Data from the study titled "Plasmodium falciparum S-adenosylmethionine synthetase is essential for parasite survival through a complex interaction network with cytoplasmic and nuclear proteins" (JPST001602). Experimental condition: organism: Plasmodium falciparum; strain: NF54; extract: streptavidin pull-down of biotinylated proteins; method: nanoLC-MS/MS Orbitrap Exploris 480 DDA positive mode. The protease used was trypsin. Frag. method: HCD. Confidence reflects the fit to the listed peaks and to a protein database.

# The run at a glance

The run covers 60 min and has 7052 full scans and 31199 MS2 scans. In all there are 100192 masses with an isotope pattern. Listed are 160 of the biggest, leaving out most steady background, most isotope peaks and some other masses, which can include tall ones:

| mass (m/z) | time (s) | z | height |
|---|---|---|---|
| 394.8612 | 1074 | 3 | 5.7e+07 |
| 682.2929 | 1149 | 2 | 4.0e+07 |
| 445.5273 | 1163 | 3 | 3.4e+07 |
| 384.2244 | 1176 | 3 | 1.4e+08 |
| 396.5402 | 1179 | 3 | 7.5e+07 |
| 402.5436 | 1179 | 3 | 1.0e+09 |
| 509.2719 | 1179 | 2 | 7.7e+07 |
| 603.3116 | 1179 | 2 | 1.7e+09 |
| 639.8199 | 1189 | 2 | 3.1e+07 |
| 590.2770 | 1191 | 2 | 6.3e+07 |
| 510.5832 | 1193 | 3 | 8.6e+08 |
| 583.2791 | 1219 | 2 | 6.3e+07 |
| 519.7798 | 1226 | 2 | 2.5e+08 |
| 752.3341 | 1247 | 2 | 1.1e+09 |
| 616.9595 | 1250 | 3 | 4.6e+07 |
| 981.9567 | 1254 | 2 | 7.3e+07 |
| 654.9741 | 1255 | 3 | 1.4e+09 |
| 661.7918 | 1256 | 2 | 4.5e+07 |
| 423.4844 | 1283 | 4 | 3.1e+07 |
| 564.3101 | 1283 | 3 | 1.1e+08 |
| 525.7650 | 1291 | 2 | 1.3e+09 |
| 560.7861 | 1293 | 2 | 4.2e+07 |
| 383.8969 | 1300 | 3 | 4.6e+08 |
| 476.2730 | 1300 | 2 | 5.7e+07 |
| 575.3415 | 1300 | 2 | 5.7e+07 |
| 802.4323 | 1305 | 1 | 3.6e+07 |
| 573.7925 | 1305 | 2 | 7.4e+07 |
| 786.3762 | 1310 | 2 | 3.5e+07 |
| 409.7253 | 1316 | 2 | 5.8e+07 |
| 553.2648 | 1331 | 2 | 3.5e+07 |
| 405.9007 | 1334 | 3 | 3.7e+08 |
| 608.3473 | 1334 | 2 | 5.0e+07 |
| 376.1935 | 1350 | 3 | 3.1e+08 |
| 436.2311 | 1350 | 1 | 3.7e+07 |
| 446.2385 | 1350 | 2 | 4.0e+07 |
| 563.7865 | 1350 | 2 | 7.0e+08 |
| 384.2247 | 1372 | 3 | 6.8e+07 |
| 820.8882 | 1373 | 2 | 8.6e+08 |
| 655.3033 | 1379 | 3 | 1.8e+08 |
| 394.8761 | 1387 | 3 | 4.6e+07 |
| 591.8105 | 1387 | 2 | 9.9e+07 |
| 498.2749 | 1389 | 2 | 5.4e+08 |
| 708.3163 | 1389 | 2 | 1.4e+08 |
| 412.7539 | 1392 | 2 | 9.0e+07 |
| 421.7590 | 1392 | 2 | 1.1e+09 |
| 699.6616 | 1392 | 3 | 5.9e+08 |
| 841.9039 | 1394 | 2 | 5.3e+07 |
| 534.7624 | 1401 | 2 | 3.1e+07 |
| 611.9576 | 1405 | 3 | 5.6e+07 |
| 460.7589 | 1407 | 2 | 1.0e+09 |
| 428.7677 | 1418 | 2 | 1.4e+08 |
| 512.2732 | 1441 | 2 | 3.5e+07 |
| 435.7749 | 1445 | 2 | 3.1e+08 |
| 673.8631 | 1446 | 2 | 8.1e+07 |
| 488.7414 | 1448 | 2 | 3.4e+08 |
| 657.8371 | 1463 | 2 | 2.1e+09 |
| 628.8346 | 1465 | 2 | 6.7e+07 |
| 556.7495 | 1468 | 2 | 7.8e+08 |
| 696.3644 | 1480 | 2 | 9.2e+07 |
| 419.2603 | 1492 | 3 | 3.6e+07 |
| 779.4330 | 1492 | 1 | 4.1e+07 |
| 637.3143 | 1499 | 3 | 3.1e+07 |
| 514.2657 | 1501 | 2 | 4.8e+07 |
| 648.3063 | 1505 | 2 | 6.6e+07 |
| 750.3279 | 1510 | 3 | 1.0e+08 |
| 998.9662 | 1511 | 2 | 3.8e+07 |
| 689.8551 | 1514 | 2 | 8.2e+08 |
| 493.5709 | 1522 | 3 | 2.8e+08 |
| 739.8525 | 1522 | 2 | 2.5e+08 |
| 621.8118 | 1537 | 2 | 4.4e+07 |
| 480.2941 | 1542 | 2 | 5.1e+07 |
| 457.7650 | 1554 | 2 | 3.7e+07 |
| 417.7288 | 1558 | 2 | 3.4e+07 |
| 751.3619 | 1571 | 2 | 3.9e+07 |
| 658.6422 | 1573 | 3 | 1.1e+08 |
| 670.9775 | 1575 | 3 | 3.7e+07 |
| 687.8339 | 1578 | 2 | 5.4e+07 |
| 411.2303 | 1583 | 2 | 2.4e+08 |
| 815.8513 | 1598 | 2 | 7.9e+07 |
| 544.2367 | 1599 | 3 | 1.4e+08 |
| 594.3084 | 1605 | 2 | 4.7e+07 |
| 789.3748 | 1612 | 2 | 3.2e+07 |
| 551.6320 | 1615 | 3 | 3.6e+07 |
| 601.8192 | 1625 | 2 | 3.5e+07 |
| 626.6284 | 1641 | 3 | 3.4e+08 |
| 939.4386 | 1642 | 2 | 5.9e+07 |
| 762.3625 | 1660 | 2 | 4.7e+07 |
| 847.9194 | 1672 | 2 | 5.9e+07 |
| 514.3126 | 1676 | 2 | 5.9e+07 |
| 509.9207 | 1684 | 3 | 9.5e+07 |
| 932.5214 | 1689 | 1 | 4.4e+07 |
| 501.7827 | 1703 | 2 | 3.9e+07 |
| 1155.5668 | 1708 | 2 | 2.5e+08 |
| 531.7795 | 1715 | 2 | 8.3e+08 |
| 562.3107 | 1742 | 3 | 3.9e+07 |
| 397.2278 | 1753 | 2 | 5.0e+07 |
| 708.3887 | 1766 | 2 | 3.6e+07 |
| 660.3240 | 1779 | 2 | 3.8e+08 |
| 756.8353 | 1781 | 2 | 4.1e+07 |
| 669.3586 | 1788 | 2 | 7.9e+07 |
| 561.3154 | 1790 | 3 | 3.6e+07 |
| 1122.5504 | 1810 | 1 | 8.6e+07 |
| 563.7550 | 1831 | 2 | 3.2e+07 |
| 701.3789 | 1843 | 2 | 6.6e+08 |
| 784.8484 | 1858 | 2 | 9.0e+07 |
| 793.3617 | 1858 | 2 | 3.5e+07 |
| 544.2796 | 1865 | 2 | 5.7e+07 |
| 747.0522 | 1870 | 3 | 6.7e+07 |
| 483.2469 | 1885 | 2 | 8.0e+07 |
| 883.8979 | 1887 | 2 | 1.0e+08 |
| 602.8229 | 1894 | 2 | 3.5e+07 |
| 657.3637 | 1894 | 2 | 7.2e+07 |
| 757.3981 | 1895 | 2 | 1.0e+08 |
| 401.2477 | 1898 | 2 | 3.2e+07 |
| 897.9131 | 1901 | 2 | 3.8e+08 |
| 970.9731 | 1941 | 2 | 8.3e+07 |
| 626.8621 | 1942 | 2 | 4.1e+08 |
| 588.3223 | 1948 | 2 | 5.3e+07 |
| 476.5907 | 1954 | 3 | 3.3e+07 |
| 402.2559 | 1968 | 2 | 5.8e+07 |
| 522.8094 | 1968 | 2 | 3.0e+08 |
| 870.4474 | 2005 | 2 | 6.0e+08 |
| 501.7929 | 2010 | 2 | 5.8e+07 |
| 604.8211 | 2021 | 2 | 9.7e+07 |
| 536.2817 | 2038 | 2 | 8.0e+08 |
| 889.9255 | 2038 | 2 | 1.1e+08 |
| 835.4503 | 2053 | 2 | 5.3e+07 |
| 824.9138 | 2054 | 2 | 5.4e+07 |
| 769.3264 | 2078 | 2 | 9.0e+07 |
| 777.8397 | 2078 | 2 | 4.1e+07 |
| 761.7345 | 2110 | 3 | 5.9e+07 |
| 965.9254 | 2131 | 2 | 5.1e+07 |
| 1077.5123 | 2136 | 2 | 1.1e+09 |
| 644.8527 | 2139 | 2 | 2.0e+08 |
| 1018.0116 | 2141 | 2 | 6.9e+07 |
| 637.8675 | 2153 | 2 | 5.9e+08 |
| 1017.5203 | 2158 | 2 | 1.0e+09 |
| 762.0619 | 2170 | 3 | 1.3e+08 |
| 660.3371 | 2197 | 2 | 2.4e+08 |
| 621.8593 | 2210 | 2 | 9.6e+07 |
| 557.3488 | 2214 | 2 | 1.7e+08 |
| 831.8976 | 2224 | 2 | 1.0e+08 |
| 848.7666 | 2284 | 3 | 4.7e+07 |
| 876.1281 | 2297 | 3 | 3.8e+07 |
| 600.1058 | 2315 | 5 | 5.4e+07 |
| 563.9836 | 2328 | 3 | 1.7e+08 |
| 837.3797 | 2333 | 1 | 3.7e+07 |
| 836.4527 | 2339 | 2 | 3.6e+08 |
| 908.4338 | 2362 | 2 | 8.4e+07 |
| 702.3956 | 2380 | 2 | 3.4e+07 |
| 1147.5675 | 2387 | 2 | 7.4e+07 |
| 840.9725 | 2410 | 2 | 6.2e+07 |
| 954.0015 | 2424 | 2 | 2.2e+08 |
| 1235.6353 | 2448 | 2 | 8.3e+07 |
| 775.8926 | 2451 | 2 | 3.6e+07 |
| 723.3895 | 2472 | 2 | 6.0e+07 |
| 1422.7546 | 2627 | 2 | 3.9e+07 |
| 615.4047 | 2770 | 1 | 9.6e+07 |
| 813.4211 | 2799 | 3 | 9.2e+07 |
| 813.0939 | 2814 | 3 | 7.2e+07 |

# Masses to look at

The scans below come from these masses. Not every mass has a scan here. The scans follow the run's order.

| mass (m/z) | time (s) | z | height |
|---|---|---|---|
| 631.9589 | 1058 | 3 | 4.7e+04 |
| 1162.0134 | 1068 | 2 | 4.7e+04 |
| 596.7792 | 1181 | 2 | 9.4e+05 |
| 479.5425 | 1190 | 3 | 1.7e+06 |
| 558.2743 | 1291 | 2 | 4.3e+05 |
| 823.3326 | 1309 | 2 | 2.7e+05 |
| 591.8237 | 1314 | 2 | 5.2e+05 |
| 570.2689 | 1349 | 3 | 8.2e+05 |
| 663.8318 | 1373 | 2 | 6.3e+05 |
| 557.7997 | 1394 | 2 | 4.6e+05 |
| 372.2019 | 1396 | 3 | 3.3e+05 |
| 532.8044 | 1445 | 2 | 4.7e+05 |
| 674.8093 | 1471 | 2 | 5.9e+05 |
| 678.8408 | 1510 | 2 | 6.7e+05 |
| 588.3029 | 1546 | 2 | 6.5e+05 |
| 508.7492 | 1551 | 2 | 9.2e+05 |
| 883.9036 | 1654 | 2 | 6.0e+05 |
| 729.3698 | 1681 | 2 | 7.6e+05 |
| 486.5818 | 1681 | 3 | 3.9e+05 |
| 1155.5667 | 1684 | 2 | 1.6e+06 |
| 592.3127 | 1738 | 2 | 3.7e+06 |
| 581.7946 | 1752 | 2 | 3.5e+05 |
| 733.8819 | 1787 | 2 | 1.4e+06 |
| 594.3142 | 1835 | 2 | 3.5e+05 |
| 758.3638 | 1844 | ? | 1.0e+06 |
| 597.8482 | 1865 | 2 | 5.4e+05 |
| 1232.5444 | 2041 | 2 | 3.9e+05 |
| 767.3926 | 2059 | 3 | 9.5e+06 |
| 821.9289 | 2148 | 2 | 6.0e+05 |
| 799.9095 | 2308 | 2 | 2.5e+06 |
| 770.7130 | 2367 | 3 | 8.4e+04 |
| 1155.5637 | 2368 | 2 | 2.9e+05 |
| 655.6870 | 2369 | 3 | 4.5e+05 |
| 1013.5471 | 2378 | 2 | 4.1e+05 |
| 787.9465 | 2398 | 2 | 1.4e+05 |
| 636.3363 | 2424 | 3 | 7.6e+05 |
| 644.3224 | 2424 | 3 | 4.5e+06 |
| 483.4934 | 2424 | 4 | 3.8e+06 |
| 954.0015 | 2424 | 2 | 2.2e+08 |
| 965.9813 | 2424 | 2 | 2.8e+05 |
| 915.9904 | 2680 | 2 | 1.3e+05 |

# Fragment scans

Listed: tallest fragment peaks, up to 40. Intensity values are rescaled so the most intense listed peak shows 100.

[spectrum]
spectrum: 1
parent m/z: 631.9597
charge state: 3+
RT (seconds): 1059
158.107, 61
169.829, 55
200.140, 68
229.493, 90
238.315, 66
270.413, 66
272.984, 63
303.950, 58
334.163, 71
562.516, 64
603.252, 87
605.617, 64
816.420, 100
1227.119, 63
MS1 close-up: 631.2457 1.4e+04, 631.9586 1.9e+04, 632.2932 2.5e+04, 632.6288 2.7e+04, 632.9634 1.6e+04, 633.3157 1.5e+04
What each peak is: 603.252 (b_5); 816.420 (y_7)
Assignment: HTYSNVSSSDPSIENTR (0.60)

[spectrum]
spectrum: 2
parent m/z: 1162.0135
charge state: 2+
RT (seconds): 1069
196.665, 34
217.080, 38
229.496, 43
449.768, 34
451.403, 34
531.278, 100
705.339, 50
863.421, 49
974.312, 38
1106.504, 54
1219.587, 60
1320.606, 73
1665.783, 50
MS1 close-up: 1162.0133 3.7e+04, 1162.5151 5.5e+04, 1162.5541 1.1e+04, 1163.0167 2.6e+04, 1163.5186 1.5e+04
What each peak is: 531.278 (y_5); 705.339 (y_7); 863.421 (y_9); 1106.504 (y_11); 1219.587 (y_12); 1320.606 (y_13)
Assignment: ANETNETNETIENSASSPTEGK (0.90)

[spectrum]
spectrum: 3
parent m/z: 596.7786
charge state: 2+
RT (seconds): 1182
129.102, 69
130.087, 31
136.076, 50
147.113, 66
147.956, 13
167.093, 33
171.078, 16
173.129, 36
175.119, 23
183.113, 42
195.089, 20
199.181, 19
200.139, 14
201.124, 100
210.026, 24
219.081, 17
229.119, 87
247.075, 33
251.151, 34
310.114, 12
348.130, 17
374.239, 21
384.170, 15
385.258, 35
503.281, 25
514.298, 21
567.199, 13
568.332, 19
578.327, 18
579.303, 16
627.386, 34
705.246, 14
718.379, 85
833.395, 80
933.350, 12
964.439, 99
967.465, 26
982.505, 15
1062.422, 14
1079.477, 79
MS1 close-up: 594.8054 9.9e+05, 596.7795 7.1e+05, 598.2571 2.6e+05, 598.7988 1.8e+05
What each peak is: 129.102 (y_1-H2O); 130.087 (y_1-NH3); 147.113 (y_1); 201.124 (a_2); 219.081 (internal-DM-CO); 229.119 (b_2); 247.075 (internal-DM); 374.239 (y_3); 503.281 (y_4); 718.379 (y_6); 833.395 (y_7); 933.350 (b_8); 964.439 (y_8); 1062.422 (y_9-NH3); 1079.477 (y_9)
Assignment: LDMDSQENIK (0.99)

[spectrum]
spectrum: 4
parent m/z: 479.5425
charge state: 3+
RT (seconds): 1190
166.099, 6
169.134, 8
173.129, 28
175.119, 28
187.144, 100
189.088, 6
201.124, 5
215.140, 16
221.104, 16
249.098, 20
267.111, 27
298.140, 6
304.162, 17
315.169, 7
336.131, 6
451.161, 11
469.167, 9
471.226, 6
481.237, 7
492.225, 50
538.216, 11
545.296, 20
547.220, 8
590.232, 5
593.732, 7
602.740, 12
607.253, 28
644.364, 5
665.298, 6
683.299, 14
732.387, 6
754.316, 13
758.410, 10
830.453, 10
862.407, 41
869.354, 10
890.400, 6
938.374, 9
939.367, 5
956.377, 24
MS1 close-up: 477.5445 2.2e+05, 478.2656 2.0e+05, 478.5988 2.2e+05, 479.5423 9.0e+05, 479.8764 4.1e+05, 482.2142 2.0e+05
What each peak is: 175.119 (y_1); 187.144 (a_2); 215.140 (b_2); 249.098 (internal-EH-H2O); 267.111 (internal-EH); 304.162 (y_2); 469.167 (internal-EHSD); 481.237 (b_4); 492.225 (y_4); 538.216 (y_9-H2O++); 547.220 (y_9++); 590.232 (y_5-NH3); 602.740 (y_10-H2O++); 607.253 (y_5); 665.298 (b_6-H2O); 683.299 (b_6); 754.316 (y_6); 869.354 (y_7); 938.374 (y_8-H2O); 939.367 (y_8-NH3); 956.377 (y_8)
Assignment: TIEHSDFDGMER (0.99)

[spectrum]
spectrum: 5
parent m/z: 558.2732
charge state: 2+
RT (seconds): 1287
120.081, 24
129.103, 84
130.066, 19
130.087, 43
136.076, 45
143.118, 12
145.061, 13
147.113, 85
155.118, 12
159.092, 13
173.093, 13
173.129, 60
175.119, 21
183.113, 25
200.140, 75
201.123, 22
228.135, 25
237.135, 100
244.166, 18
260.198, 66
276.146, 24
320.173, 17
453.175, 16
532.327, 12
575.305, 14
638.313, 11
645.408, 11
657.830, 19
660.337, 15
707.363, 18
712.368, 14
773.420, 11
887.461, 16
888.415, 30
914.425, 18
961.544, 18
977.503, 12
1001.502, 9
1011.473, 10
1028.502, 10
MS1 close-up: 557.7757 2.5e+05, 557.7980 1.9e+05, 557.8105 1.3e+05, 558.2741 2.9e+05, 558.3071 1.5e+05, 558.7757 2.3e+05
What each peak is: 129.103 (y_1-H2O); 130.087 (y_1-NH3); 136.076 (immonium Y); 147.113 (y_1); 200.140 (a_2); 228.135 (b_2); 638.313 (y_5); 888.415 (y_7); 1001.502 (y_8)
Assignment: NISYDYNVK (0.99)
Probably mixed in: INNIQELDR [z=2] - 175.119 (y_1); 660.337 (y_5); 712.368 (b_6); 773.420 (y_6); 887.461 (y_7)

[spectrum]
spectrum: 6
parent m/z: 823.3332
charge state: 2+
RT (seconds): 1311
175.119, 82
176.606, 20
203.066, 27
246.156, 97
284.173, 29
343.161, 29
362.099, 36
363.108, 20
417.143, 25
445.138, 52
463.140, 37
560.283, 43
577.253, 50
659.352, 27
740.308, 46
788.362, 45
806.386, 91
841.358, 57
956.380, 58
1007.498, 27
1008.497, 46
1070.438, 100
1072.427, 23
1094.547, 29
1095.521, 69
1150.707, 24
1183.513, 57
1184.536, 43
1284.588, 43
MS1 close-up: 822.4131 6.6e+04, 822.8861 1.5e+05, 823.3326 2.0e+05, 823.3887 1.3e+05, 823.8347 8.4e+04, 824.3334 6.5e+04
What each peak is: 203.066 (a_2); 343.161 (internal-LND); 362.099 (b_3); 445.138 (b_4-H2O); 577.253 (y_5); 740.308 (y_6); 841.358 (y_7); 956.380 (y_8); 1070.438 (y_9); 1183.513 (y_10)
Assignment: DDMTLNDTYGDEEK (0.99)

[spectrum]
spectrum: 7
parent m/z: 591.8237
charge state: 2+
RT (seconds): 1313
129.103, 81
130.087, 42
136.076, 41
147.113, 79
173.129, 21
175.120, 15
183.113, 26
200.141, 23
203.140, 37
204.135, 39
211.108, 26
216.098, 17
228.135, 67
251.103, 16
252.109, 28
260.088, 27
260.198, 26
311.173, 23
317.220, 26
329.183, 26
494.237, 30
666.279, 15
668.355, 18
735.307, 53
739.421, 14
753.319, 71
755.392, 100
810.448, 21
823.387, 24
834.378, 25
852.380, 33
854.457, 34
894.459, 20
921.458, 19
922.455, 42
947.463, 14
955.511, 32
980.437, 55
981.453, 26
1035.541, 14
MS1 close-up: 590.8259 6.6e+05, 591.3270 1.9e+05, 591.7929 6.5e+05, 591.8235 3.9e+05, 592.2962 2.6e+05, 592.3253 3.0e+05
What each peak is: 129.103 (y_1-H2O); 130.087 (y_1-NH3); 136.076 (immonium Y); 147.113 (y_1); 200.141 (a_2); 204.135 (y_2); 211.108 (b_2-NH3); 216.098 (internal-NT); 228.135 (b_2); 311.173 (b_3-H2O); 317.220 (y_3); 329.183 (b_3); 755.392 (y_7); 854.457 (y_8); 955.511 (y_9)
Assignment: LNTVSSTYIGK (0.99)

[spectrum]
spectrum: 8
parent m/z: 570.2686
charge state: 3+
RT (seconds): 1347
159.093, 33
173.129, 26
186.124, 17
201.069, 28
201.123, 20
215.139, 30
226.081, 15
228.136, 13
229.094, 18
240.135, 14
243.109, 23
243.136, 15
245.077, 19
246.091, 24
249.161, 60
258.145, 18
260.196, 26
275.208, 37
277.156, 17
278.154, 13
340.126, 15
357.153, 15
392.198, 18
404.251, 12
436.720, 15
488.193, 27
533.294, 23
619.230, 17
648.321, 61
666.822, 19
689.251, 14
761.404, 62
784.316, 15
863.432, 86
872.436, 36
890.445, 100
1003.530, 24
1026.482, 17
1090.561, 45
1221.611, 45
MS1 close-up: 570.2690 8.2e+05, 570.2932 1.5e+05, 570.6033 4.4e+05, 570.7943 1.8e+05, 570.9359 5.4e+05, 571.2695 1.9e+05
What each peak is: 173.129 (internal-SI-CO); 201.123 (internal-SI); 215.139 (internal-IE-CO); 229.094 (internal-NN); 243.109 (internal-NQ); 243.136 (internal-IE); 245.077 (internal-DE); 246.091 (b_2); 258.145 (y_4-H2O++); 275.208 (y_2); 357.153 (internal-NNQ); 404.251 (y_3); 436.720 (y_7-H2O++); 488.193 (b_4); 533.294 (y_4); 619.230 (b_5); 648.321 (y_5); 666.822 (y_11-NH3++); 761.404 (y_6); 872.436 (y_7-H2O); 890.445 (y_7); 1003.530 (y_8); 1090.561 (y_9); 1221.611 (y_10)
Assignment: MNNQMSIELDEEKK (0.99)

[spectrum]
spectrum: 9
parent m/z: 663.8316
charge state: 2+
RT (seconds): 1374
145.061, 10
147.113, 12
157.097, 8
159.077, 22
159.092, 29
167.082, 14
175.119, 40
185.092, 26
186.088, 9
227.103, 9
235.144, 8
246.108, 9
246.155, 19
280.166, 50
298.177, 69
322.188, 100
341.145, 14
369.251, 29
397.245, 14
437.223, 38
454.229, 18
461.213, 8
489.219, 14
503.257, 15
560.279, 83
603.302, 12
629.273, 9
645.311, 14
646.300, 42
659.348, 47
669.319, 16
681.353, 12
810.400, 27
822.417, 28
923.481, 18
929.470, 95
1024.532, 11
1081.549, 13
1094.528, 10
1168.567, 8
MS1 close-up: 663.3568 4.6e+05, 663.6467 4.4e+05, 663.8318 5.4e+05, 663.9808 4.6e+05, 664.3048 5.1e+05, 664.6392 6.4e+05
What each peak is: 147.113 (y_1); 159.077 (b_2); 246.108 (b_3); 454.229 (y_4); 646.300 (b_7); 681.353 (y_6); 810.400 (y_7); 923.481 (y_8); 1024.532 (y_9); 1081.549 (y_10); 1168.567 (y_11)
Assignment: TGSGTLENIGSYK (0.99)

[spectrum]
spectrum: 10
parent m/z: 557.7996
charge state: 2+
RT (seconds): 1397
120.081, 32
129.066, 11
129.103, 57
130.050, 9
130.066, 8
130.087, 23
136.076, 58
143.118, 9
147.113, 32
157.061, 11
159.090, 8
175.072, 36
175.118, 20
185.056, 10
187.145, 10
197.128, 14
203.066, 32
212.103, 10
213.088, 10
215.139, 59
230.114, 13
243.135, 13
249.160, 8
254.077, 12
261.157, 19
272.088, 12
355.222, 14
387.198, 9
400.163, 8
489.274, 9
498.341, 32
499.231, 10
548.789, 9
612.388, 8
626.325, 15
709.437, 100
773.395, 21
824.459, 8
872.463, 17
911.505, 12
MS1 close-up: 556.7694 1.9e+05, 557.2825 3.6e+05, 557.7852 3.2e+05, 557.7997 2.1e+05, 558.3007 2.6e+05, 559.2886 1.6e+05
What each peak is: 120.081 (immonium F); 129.103 (y_1-H2O); 130.087 (y_1-NH3); 147.113 (y_1); 215.139 (a_2); 243.135 (b_2); 261.157 (y_2); 387.198 (y_6++); 400.163 (internal-FHD); 489.274 (b_4); 499.231 (internal-VFHD); 548.789 (prec-H2O++); 626.325 (b_5); 773.395 (y_6); 872.463 (y_7)
Assignment: EIVFHDLNK (0.99)
Probably mixed in: DSSDPNPLIR [z=2] - 175.118 (y_1); 203.066 (b_2); 498.341 (y_4); 612.388 (y_5); 709.437 (y_6); 824.459 (y_7)

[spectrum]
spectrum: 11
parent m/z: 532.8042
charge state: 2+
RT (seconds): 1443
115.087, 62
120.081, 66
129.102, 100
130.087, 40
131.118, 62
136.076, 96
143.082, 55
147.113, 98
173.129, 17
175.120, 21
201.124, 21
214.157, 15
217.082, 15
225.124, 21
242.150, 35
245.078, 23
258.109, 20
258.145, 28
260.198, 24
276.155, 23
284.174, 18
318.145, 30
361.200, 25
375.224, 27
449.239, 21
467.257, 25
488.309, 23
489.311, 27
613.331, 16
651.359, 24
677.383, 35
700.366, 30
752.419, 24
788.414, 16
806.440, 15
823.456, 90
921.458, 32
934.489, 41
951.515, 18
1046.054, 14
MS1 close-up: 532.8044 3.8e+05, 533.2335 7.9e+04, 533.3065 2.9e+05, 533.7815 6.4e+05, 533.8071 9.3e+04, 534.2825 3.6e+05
What each peak is: none
Assignment: unknown

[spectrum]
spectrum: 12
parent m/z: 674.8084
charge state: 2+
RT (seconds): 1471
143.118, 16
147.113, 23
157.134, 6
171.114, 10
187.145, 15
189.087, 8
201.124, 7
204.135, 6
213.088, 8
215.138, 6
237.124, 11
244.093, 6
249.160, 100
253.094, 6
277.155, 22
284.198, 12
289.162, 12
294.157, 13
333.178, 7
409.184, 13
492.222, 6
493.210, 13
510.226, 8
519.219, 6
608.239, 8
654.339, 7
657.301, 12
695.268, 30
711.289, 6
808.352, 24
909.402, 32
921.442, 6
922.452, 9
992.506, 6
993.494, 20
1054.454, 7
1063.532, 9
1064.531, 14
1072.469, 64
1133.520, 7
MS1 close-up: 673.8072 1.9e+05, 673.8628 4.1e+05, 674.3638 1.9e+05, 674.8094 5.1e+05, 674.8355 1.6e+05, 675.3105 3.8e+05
What each peak is: 147.113 (y_1); 187.145 (internal-TL-CO); 201.124 (internal-LS); 215.138 (internal-TL); 249.160 (a_2); 277.155 (b_2); 333.178 (y_3); 493.210 (y_4); 608.239 (y_5); 695.268 (y_6); 808.352 (y_7); 909.402 (y_8); 1054.454 (y_9-H2O); 1072.469 (y_9)
Assignment: YIYTLSDC(+57.02)ADK (0.99)

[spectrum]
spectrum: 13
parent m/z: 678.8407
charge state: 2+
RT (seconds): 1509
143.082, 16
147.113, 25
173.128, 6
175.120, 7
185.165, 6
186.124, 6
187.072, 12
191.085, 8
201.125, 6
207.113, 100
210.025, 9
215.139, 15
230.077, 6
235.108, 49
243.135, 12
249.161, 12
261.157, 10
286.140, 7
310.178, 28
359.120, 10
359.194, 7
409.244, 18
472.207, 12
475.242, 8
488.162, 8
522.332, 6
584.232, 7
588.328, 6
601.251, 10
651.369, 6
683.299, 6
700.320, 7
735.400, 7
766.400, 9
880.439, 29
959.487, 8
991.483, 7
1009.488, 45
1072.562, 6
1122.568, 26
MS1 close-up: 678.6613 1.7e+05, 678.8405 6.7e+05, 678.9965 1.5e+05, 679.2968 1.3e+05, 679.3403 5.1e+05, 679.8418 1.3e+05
What each peak is: 147.113 (y_1); 207.113 (a_2); 215.139 (internal-IE-CO); 230.077 (internal-ND); 235.108 (b_2); 243.135 (internal-IE); 310.178 (y_2); 359.120 (internal-END); 409.244 (y_3); 472.207 (internal-IEND); 488.162 (internal-ENDE); 522.332 (y_4); 651.369 (y_5); 766.400 (y_6); 880.439 (y_7); 991.483 (y_8-H2O); 1009.488 (y_8); 1122.568 (y_9)
Assignment: AYIENDEIVYK (0.99)

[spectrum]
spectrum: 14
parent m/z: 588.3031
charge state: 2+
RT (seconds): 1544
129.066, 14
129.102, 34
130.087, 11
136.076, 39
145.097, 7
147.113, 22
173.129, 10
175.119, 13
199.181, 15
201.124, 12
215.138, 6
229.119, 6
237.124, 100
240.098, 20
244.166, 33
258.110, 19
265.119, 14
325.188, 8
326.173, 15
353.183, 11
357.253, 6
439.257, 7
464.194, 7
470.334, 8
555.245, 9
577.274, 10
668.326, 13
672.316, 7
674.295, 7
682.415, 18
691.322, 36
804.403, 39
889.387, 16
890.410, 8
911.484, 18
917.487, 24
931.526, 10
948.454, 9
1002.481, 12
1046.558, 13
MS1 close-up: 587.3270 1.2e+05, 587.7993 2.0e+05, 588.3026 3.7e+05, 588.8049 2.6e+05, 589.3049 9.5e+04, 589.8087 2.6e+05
What each peak is: 129.102 (y_1-H2O); 130.087 (y_1-NH3); 136.076 (immonium Y); 147.113 (y_1); 237.124 (a_2); 244.166 (y_2); 265.119 (b_2); 326.173 (internal-PDL); 357.253 (y_3); 439.257 (internal-PDLL); 470.334 (y_4); 682.415 (y_6); 911.484 (y_8)
Assignment: TYNDPDLLPK (0.98)

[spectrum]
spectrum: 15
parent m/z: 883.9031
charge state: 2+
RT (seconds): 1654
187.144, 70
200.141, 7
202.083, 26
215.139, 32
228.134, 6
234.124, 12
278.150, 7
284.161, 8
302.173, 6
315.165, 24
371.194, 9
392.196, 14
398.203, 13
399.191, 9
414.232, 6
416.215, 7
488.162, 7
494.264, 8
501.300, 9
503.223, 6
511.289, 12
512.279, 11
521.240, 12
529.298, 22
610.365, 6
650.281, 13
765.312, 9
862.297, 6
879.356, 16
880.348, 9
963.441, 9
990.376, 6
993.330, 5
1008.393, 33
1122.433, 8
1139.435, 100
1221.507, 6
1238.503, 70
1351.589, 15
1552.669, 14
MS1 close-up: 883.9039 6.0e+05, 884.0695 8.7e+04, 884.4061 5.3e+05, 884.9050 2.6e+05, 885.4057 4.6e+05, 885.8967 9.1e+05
What each peak is: 187.144 (a_2); 200.141 (internal-NL-CO); 202.083 (internal-SN); 215.139 (b_2); 228.134 (internal-NL); 278.150 (y_2); 284.161 (b_3-H2O); 302.173 (b_3); 315.165 (internal-LSN); 392.196 (y_3); 398.203 (b_4-H2O); 399.191 (b_4-NH3); 414.232 (internal-SNLV); 416.215 (b_4); 488.162 (internal-ENDE); 501.300 (a_5); 503.223 (y_4-H2O); 511.289 (b_5-H2O); 521.240 (y_4); 529.298 (b_5); 650.281 (y_5); 765.312 (y_6); 879.356 (y_7); 990.376 (y_8-H2O); 1008.393 (y_8); 1139.435 (y_9); 1238.503 (y_10); 1351.589 (y_11); 1552.669 (y_13)
Assignment: TLSNLVMENDEENMK (0.99)

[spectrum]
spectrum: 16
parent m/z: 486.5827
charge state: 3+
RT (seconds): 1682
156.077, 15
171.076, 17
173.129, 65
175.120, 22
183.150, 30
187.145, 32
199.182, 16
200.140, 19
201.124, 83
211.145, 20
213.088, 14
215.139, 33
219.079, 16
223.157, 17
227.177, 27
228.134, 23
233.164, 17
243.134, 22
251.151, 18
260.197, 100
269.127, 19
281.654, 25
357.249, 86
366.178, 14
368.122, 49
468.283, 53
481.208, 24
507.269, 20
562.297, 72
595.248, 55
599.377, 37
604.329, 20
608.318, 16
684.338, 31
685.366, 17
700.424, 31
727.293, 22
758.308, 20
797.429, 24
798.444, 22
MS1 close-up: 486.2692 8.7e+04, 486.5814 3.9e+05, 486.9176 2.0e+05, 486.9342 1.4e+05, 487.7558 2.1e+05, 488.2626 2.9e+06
What each peak is: 260.197 (y_2); 357.249 (y_3); 366.178 (internal-DHI); 368.122 (b_3); 468.283 (y_4-H2O); 481.208 (b_4); 595.248 (b_5); 599.377 (y_5); 700.424 (y_6); 758.308 (b_6)
Assignment: DDHINYTLEPLK (0.99)

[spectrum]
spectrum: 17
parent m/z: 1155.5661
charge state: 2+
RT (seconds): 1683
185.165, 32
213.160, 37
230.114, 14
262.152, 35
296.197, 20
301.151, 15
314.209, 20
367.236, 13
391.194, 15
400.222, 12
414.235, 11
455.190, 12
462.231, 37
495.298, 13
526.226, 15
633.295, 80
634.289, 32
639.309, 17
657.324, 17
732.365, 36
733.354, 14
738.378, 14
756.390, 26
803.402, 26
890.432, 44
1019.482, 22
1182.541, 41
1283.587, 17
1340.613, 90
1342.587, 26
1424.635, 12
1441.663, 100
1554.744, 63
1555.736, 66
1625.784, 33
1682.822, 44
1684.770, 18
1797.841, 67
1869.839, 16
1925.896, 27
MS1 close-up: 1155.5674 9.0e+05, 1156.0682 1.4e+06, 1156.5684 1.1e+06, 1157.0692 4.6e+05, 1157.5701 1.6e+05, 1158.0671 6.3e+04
What each peak is: none
Assignment: no confident match

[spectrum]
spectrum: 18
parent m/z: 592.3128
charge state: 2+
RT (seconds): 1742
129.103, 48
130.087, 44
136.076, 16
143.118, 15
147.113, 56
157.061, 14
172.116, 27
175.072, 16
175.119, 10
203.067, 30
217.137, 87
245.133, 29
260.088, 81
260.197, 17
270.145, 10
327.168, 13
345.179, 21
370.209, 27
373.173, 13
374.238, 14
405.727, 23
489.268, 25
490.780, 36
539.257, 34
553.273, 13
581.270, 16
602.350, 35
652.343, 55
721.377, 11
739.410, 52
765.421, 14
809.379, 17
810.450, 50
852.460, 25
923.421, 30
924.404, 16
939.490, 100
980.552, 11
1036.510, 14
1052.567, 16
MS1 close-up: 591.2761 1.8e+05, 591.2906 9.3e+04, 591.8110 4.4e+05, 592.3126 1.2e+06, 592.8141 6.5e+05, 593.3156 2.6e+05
What each peak is: 136.076 (immonium Y); 175.119 (y_1); 217.137 (a_2); 245.133 (b_2); 539.257 (y_4); 652.343 (y_5); 765.421 (y_6); 852.460 (y_7); 939.490 (y_8); 1052.567 (y_9)
Assignment: MLSSILYSNR (0.99)

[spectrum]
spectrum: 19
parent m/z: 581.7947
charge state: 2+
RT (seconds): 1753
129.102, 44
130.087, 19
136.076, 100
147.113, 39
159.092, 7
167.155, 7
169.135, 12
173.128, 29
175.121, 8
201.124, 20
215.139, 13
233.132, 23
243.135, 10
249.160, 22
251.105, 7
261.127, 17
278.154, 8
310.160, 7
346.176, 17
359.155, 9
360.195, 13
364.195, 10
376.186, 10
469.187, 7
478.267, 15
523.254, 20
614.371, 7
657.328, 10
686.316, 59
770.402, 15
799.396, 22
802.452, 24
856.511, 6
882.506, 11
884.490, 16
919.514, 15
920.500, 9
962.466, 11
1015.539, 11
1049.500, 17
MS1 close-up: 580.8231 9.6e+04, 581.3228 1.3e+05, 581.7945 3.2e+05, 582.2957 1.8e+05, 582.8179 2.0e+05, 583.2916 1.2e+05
What each peak is: 129.102 (y_1-H2O); 130.087 (y_1-NH3); 136.076 (immonium Y); 147.113 (y_1); 173.128 (a_2); 201.124 (b_2); 251.105 (internal-SY); 346.176 (b_3-H2O); 359.155 (y_3-NH3); 376.186 (y_3); 523.254 (y_4); 686.316 (y_5); 799.396 (y_6); 962.466 (y_7); 1049.500 (y_8)
Assignment: LSYIYFNDK (0.99)

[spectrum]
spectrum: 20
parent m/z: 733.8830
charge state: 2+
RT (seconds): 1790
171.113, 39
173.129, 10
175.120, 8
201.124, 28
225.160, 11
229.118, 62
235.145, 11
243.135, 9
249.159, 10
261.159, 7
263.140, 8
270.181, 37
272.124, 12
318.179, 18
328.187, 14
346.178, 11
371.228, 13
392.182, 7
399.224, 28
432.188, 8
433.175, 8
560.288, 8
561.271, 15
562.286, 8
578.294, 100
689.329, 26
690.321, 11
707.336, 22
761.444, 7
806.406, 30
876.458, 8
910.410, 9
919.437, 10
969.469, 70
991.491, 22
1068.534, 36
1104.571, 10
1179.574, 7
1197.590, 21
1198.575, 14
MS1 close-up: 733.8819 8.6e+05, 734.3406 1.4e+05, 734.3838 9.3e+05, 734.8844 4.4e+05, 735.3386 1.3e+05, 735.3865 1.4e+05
What each peak is: 171.113 (b_2); 201.124 (internal-VE-CO); 229.118 (internal-VE); 235.145 (internal-VY-CO); 261.159 (y_2); 263.140 (internal-VY); 270.181 (b_3); 318.179 (y_3); 328.187 (internal-VEV); 371.228 (a_4); 392.182 (internal-EVY); 399.224 (b_4); 432.188 (internal-PYGN); 561.271 (y_5-NH3); 578.294 (y_5); 689.329 (y_6-H2O); 707.336 (y_6); 806.406 (y_7); 969.469 (y_8); 1068.534 (y_9); 1179.574 (y_10-H2O); 1197.590 (y_10)
Assignment: GIVEVYVEPYGNK (0.99)

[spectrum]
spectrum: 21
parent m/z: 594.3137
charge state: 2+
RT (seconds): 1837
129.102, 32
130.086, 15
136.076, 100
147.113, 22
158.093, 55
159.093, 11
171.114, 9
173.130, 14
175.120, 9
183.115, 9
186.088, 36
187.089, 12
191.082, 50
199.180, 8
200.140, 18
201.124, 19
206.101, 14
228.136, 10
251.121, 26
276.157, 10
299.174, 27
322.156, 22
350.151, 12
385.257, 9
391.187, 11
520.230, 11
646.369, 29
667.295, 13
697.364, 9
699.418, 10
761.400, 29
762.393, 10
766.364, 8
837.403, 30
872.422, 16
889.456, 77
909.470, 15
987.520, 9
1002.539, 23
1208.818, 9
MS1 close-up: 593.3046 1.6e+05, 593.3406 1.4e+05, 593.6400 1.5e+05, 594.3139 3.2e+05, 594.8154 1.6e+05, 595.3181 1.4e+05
What each peak is: 158.093 (a_2); 175.120 (y_1); 186.088 (b_2); 299.174 (b_3); 385.257 (y_3); 646.369 (y_5); 761.400 (y_6); 872.422 (y_7-NH3); 889.456 (y_7); 1002.539 (y_8)
Assignment: NAIQDFNPLR (0.99)

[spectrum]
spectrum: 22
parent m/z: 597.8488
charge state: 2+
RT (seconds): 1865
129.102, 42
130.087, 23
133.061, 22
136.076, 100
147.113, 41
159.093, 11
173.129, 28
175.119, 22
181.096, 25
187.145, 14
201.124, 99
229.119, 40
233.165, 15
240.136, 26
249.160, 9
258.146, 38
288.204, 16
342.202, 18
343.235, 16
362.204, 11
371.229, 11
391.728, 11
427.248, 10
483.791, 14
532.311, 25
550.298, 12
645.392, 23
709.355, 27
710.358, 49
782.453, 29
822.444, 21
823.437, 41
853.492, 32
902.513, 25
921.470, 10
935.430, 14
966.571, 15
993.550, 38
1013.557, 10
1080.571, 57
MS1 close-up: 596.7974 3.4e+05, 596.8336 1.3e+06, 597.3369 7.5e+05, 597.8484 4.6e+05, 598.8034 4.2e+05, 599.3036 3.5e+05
What each peak is: 129.102 (y_1-H2O); 130.087 (y_1-NH3); 147.113 (y_1); 201.124 (a_2); 229.119 (b_2); 258.146 (y_2-NH3); 342.202 (b_3); 362.204 (y_3); 371.229 (internal-LGLS); 391.728 (y_7++); 427.248 (y_8++); 483.791 (y_9++); 532.311 (y_5); 550.298 (b_5); 645.392 (y_6); 782.453 (y_7); 853.492 (y_8); 902.513 (b_9-H2O); 966.571 (y_9)
Assignment: DILAHLGLSQK (0.99)

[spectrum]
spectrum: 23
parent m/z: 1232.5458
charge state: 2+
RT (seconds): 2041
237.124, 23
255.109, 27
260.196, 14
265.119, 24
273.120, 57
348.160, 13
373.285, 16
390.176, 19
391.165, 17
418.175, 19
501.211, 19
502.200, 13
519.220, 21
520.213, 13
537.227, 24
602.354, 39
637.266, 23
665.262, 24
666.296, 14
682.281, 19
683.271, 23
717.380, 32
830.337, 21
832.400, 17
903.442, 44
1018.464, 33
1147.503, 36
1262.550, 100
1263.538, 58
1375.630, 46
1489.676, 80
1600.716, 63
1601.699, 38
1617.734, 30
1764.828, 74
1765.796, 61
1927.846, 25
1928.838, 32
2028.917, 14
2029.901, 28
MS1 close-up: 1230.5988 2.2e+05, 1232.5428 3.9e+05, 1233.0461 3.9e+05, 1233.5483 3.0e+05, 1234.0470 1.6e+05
What each peak is: 237.124 (internal-TY-CO); 255.109 (b_3-H2O); 260.196 (y_2); 265.119 (internal-TY); 273.120 (b_3); 373.285 (y_3); 390.176 (internal-FQN); 418.175 (b_4-H2O); 519.220 (b_5-H2O); 520.213 (b_5-NH3); 537.227 (b_5); 602.354 (y_5); 682.281 (b_6-H2O); 683.271 (b_6-NH3); 717.380 (y_6); 830.337 (b_7-NH3); 832.400 (y_7); 903.442 (y_8); 1018.464 (y_9); 1147.503 (y_10); 1262.550 (y_11); 1375.630 (y_12); 1489.676 (y_13); 1600.716 (y_14-NH3); 1617.734 (y_14); 1927.846 (y_16); 1928.838 (y_16 iso1); 2028.917 (y_17)
Assignment: GNTYTYFQNIDEDADDNDLLK (0.99)

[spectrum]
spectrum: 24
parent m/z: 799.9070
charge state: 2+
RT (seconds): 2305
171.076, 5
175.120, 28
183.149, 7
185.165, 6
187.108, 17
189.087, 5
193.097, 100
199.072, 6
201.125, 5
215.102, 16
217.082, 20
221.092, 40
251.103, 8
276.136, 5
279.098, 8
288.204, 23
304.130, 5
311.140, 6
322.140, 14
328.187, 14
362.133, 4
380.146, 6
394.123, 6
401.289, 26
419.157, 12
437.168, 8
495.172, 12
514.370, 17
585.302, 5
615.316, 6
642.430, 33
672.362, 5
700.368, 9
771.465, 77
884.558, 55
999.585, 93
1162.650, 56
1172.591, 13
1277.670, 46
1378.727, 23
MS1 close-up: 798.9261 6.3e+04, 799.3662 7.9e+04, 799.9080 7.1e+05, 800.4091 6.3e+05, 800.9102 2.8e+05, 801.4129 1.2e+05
What each peak is: 175.120 (y_1); 189.087 (internal-TD-CO); 193.097 (a_2); 199.072 (internal-TD-H2O); 217.082 (internal-TD); 221.092 (b_2); 251.103 (internal-DY-CO); 279.098 (internal-DY); 288.204 (y_2); 304.130 (b_3-H2O); 322.140 (b_3); 362.133 (internal-YTD-H2O); 380.146 (internal-YTD); 394.123 (internal-DYD); 401.289 (y_3); 419.157 (b_4-H2O); 437.168 (b_4); 495.172 (internal-TDYD); 514.370 (y_4); 642.430 (y_5); 771.465 (y_6); 884.558 (y_7); 999.585 (y_8); 1162.650 (y_9); 1277.670 (y_10); 1378.727 (y_11)
Assignment: GYTDYDLEQIILR (0.99)

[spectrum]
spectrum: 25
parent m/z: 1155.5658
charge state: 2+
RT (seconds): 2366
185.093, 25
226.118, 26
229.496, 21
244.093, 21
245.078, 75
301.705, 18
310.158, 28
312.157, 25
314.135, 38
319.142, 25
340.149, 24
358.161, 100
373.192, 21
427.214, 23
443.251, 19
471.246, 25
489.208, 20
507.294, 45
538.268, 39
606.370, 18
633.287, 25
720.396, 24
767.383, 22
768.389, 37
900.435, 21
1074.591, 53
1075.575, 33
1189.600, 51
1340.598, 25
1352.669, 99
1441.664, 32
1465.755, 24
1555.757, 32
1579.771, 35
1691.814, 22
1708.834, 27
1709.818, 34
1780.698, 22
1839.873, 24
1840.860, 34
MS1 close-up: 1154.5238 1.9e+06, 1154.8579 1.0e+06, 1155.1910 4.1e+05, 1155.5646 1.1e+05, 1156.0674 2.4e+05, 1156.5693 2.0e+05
What each peak is: 244.093 (internal-EN); 245.078 (b_2); 340.149 (b_3-H2O); 358.161 (b_3); 443.251 (a_4); 471.246 (b_4); 507.294 (y_4); 606.370 (y_5); 720.396 (y_6); 1074.591 (y_7); 1189.600 (y_8); 1352.669 (y_9); 1465.755 (y_10); 1579.771 (y_11); 1691.814 (y_12-NH3); 1708.834 (y_12); 1839.873 (y_13)
Assignment: EDIIMENLYDK(+226.08)NVNFVK (0.90)

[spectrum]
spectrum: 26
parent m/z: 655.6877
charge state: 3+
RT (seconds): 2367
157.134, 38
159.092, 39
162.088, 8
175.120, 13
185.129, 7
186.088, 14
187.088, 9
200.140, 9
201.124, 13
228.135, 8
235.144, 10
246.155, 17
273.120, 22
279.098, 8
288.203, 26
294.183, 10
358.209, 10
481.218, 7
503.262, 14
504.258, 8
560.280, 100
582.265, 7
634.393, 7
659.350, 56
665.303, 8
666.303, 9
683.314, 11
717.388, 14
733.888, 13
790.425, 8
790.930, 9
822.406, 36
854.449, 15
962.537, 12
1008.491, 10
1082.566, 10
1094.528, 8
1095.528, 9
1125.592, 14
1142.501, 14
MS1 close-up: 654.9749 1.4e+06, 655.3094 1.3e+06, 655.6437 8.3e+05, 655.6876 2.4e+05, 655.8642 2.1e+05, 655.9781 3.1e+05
What each peak is: 175.120 (y_1); 228.135 (internal-GGI); 273.120 (b_3); 288.203 (y_2); 659.350 (b_13-H2O++); 717.388 (y_7); 733.888 (y_14++); 790.425 (y_15++); 790.930 (y_15++ iso1); 854.449 (y_8); 1082.566 (y_10)
Assignment: ASNILGDVLDIHSGGIDLR (0.90)

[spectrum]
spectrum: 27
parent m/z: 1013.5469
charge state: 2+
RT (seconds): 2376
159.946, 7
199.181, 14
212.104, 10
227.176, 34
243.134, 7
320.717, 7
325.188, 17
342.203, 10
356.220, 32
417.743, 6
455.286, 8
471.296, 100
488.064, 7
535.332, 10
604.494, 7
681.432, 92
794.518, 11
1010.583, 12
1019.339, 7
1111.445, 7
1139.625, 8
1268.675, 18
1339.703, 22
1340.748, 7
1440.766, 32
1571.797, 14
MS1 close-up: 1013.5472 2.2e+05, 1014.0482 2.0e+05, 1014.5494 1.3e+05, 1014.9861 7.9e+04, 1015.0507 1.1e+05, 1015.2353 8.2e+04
What each peak is: 199.181 (a_2); 212.104 (internal-PN); 227.176 (b_2); 243.134 (internal-LE); 325.188 (internal-LPN); 342.203 (internal-LEV); 356.220 (b_3); 455.286 (b_4); 471.296 (y_4); 681.432 (y_6); 794.518 (y_7); 1010.583 (y_9); 1139.625 (y_10); 1268.675 (y_11); 1339.703 (y_12); 1440.766 (y_13); 1571.797 (y_14)
Assignment: ILEVMTAEEDTIPLPNIK (0.99)

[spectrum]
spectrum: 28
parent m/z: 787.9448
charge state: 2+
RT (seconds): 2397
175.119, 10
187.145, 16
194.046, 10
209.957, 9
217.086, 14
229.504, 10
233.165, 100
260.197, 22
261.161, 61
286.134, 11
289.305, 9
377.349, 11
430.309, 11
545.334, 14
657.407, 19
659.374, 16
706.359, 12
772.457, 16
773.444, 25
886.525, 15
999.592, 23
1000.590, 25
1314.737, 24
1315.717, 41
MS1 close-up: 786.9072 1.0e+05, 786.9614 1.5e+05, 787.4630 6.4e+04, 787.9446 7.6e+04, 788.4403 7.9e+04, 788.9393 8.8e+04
What each peak is: 233.165 (a_2); 260.197 (y_2); 261.161 (b_2); 430.309 (y_4); 659.374 (y_6); 772.457 (y_7); 999.592 (y_9); 1000.590 (y_9 iso1); 1314.737 (y_12); 1315.717 (b_12)
Assignment: FITDVNILDNGIIK (0.90)

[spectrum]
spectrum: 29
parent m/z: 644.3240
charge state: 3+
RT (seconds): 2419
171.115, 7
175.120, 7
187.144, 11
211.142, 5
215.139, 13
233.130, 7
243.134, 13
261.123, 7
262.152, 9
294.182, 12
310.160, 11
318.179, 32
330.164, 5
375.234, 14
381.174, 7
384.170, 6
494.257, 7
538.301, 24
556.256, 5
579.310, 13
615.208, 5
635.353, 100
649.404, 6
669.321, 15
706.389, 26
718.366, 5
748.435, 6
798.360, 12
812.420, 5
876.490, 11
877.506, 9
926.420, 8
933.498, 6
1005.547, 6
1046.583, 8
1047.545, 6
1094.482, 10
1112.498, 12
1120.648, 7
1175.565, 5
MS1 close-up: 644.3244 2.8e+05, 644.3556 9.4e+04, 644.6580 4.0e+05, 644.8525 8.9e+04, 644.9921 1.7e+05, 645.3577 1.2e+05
What each peak is: 171.115 (internal-GL); 175.120 (y_1); 233.130 (internal-PY-CO); 261.123 (internal-PY); 262.152 (y_2); 318.179 (y_5++); 375.234 (y_3); 538.301 (y_4); 635.353 (y_5); 669.321 (b_6); 706.389 (y_6); 798.360 (b_7); 876.490 (y_8); 926.420 (b_8); 1005.547 (y_9); 1094.482 (b_10-H2O); 1112.498 (b_10)
Assignment: AALELFEQEGLAPYLSR and an aluminium ion in place of three protons (+23.958 Da), position not fixed by the fragments (0.90)

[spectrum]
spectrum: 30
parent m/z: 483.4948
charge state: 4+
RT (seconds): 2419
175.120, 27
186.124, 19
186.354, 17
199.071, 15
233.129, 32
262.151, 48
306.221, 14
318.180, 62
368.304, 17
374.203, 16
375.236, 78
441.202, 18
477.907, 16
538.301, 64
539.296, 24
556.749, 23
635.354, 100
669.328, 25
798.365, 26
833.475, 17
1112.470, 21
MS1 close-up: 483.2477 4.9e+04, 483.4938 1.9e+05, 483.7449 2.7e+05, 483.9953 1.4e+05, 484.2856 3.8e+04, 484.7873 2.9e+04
Same neutral mass as scan 29, at another charge and at about the same time. The peaks in common include scan 29's b_6, b_7, y_1, y_2, y_3, y_4, y_5 and y_5++.
What each peak is: 175.120 (y_1); 262.151 (y_2); 318.180 (y_5++); 375.236 (y_3); 538.301 (y_4); 635.354 (y_5); 669.328 (b_6); 798.365 (b_7)
Assignment: AALELFEQEGLAPYLSR plus an aluminium ion in place of three protons (+23.958 Da), site not determined (0.90)

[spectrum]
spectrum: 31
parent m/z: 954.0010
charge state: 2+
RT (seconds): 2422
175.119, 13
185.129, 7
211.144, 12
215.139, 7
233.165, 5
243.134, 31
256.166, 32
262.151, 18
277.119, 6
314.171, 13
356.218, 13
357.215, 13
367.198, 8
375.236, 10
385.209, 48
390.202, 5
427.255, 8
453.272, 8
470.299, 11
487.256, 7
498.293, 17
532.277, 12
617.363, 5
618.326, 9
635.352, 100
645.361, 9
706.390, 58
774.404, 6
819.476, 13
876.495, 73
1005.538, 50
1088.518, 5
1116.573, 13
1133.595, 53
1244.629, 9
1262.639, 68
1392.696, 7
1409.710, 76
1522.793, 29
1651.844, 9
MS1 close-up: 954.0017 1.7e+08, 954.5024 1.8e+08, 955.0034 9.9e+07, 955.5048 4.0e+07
Compared with scan 30, the neutral mass is about 23.96 Da lighter. Shared peaks include scan 30's y_1, y_2, y_3 and y_5. Shifted by that mass: that scan's b_6 to 645.361, b_7 to 774.404.
What each peak is: 175.119 (y_1); 185.129 (internal-AL); 215.139 (internal-LE-CO); 243.134 (internal-LE); 256.166 (b_3); 262.151 (y_2); 277.119 (internal-FE); 314.171 (internal-ALE); 356.218 (internal-LEL); 357.215 (a_4); 367.198 (b_4-H2O); 375.236 (y_3); 385.209 (b_4); 390.202 (internal-ELF); 427.255 (internal-ALEL); 470.299 (a_5); 498.293 (b_5); 617.363 (a_6); 618.326 (y_5-NH3); 635.352 (y_5); 645.361 (b_6); 706.390 (y_6); 774.404 (b_7); 819.476 (y_7); 876.495 (y_8); 1005.538 (y_9); 1088.518 (b_10); 1116.573 (y_10-NH3); 1133.595 (y_10); 1244.629 (y_11-H2O); 1262.639 (y_11); 1409.710 (y_12); 1522.793 (y_13); 1651.844 (y_14)
Assignment: AALELFEQEGLAPYLSR (0.99)

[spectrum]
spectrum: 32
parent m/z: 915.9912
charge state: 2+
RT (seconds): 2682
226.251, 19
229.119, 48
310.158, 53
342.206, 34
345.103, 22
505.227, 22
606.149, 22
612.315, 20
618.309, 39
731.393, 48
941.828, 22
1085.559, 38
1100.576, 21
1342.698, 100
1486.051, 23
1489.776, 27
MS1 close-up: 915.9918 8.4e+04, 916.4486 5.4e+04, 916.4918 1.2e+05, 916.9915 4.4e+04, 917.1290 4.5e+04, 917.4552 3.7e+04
What each peak is: 229.119 (b_2); 342.206 (b_3); 505.227 (y_4); 612.315 (internal-GSLK(+226.08)); 618.309 (y_5); 731.393 (y_6); 1085.559 (y_7); 1100.576 (b_8); 1342.698 (y_10); 1489.776 (y_11)
Assignment: IDIFGSLK(+226.08)ILDENK (0.90)

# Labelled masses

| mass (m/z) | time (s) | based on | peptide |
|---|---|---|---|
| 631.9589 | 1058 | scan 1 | HTYSNVSSSDPSIENTR (uncertain) |
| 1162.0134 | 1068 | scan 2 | ANETNETNETIENSASSPTEGK |
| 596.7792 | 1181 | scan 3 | LDMDSQENIK |
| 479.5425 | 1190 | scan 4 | TIEHSDFDGMER |
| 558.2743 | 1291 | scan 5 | NISYDYNVK |
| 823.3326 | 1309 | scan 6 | DDMTLNDTYGDEEK |
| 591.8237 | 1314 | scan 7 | LNTVSSTYIGK |
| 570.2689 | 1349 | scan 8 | MNNQMSIELDEEKK |
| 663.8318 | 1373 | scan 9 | TGSGTLENIGSYK |
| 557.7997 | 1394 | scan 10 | EIVFHDLNK |
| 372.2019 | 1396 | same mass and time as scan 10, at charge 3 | EIVFHDLNK |
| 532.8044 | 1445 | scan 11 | no label |
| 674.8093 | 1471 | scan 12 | YIYTLSDC(+57.02)ADK |
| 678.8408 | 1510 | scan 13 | AYIENDEIVYK |
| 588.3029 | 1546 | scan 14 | TYNDPDLLPK |
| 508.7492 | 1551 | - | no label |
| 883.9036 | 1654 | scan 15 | TLSNLVMENDEENMK |
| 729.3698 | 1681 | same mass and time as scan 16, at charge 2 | DDHINYTLEPLK |
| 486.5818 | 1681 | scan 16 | DDHINYTLEPLK |
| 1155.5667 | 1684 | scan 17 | no label |
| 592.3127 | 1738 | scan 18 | MLSSILYSNR |
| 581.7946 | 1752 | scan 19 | LSYIYFNDK |
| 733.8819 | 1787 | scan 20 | GIVEVYVEPYGNK |
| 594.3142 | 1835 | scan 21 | NAIQDFNPLR |
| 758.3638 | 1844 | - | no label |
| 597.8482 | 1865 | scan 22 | DILAHLGLSQK |
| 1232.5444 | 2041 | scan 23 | GNTYTYFQNIDEDADDNDLLK |
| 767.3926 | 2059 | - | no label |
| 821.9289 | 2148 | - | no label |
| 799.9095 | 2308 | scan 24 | GYTDYDLEQIILR |
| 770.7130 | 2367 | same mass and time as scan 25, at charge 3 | EDIIMENLYDK(+226.08)NVNFVK |
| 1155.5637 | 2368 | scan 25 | EDIIMENLYDK(+226.08)NVNFVK |
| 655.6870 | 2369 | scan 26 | ASNILGDVLDIHSGGIDLR |
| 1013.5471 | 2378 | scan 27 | ILEVMTAEEDTIPLPNIK |
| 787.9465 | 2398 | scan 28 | FITDVNILDNGIIK |
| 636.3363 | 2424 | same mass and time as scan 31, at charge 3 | AALELFEQEGLAPYLSR |
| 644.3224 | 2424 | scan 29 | AALELFEQEGLAPYLSR with an aluminium ion in place of three protons (+23.958 Da); the site is not settled |
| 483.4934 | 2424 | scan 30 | AALELFEQEGLAPYLSR with an aluminium ion in place of three protons (+23.958 Da) (unlocalised) |
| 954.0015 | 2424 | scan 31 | AALELFEQEGLAPYLSR |
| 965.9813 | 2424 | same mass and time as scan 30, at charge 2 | AALELFEQEGLAPYLSR with an aluminium ion in place of three protons (+23.958 Da); the site is not settled |
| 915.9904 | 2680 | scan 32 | IDIFGSLK(+226.08)ILDENK |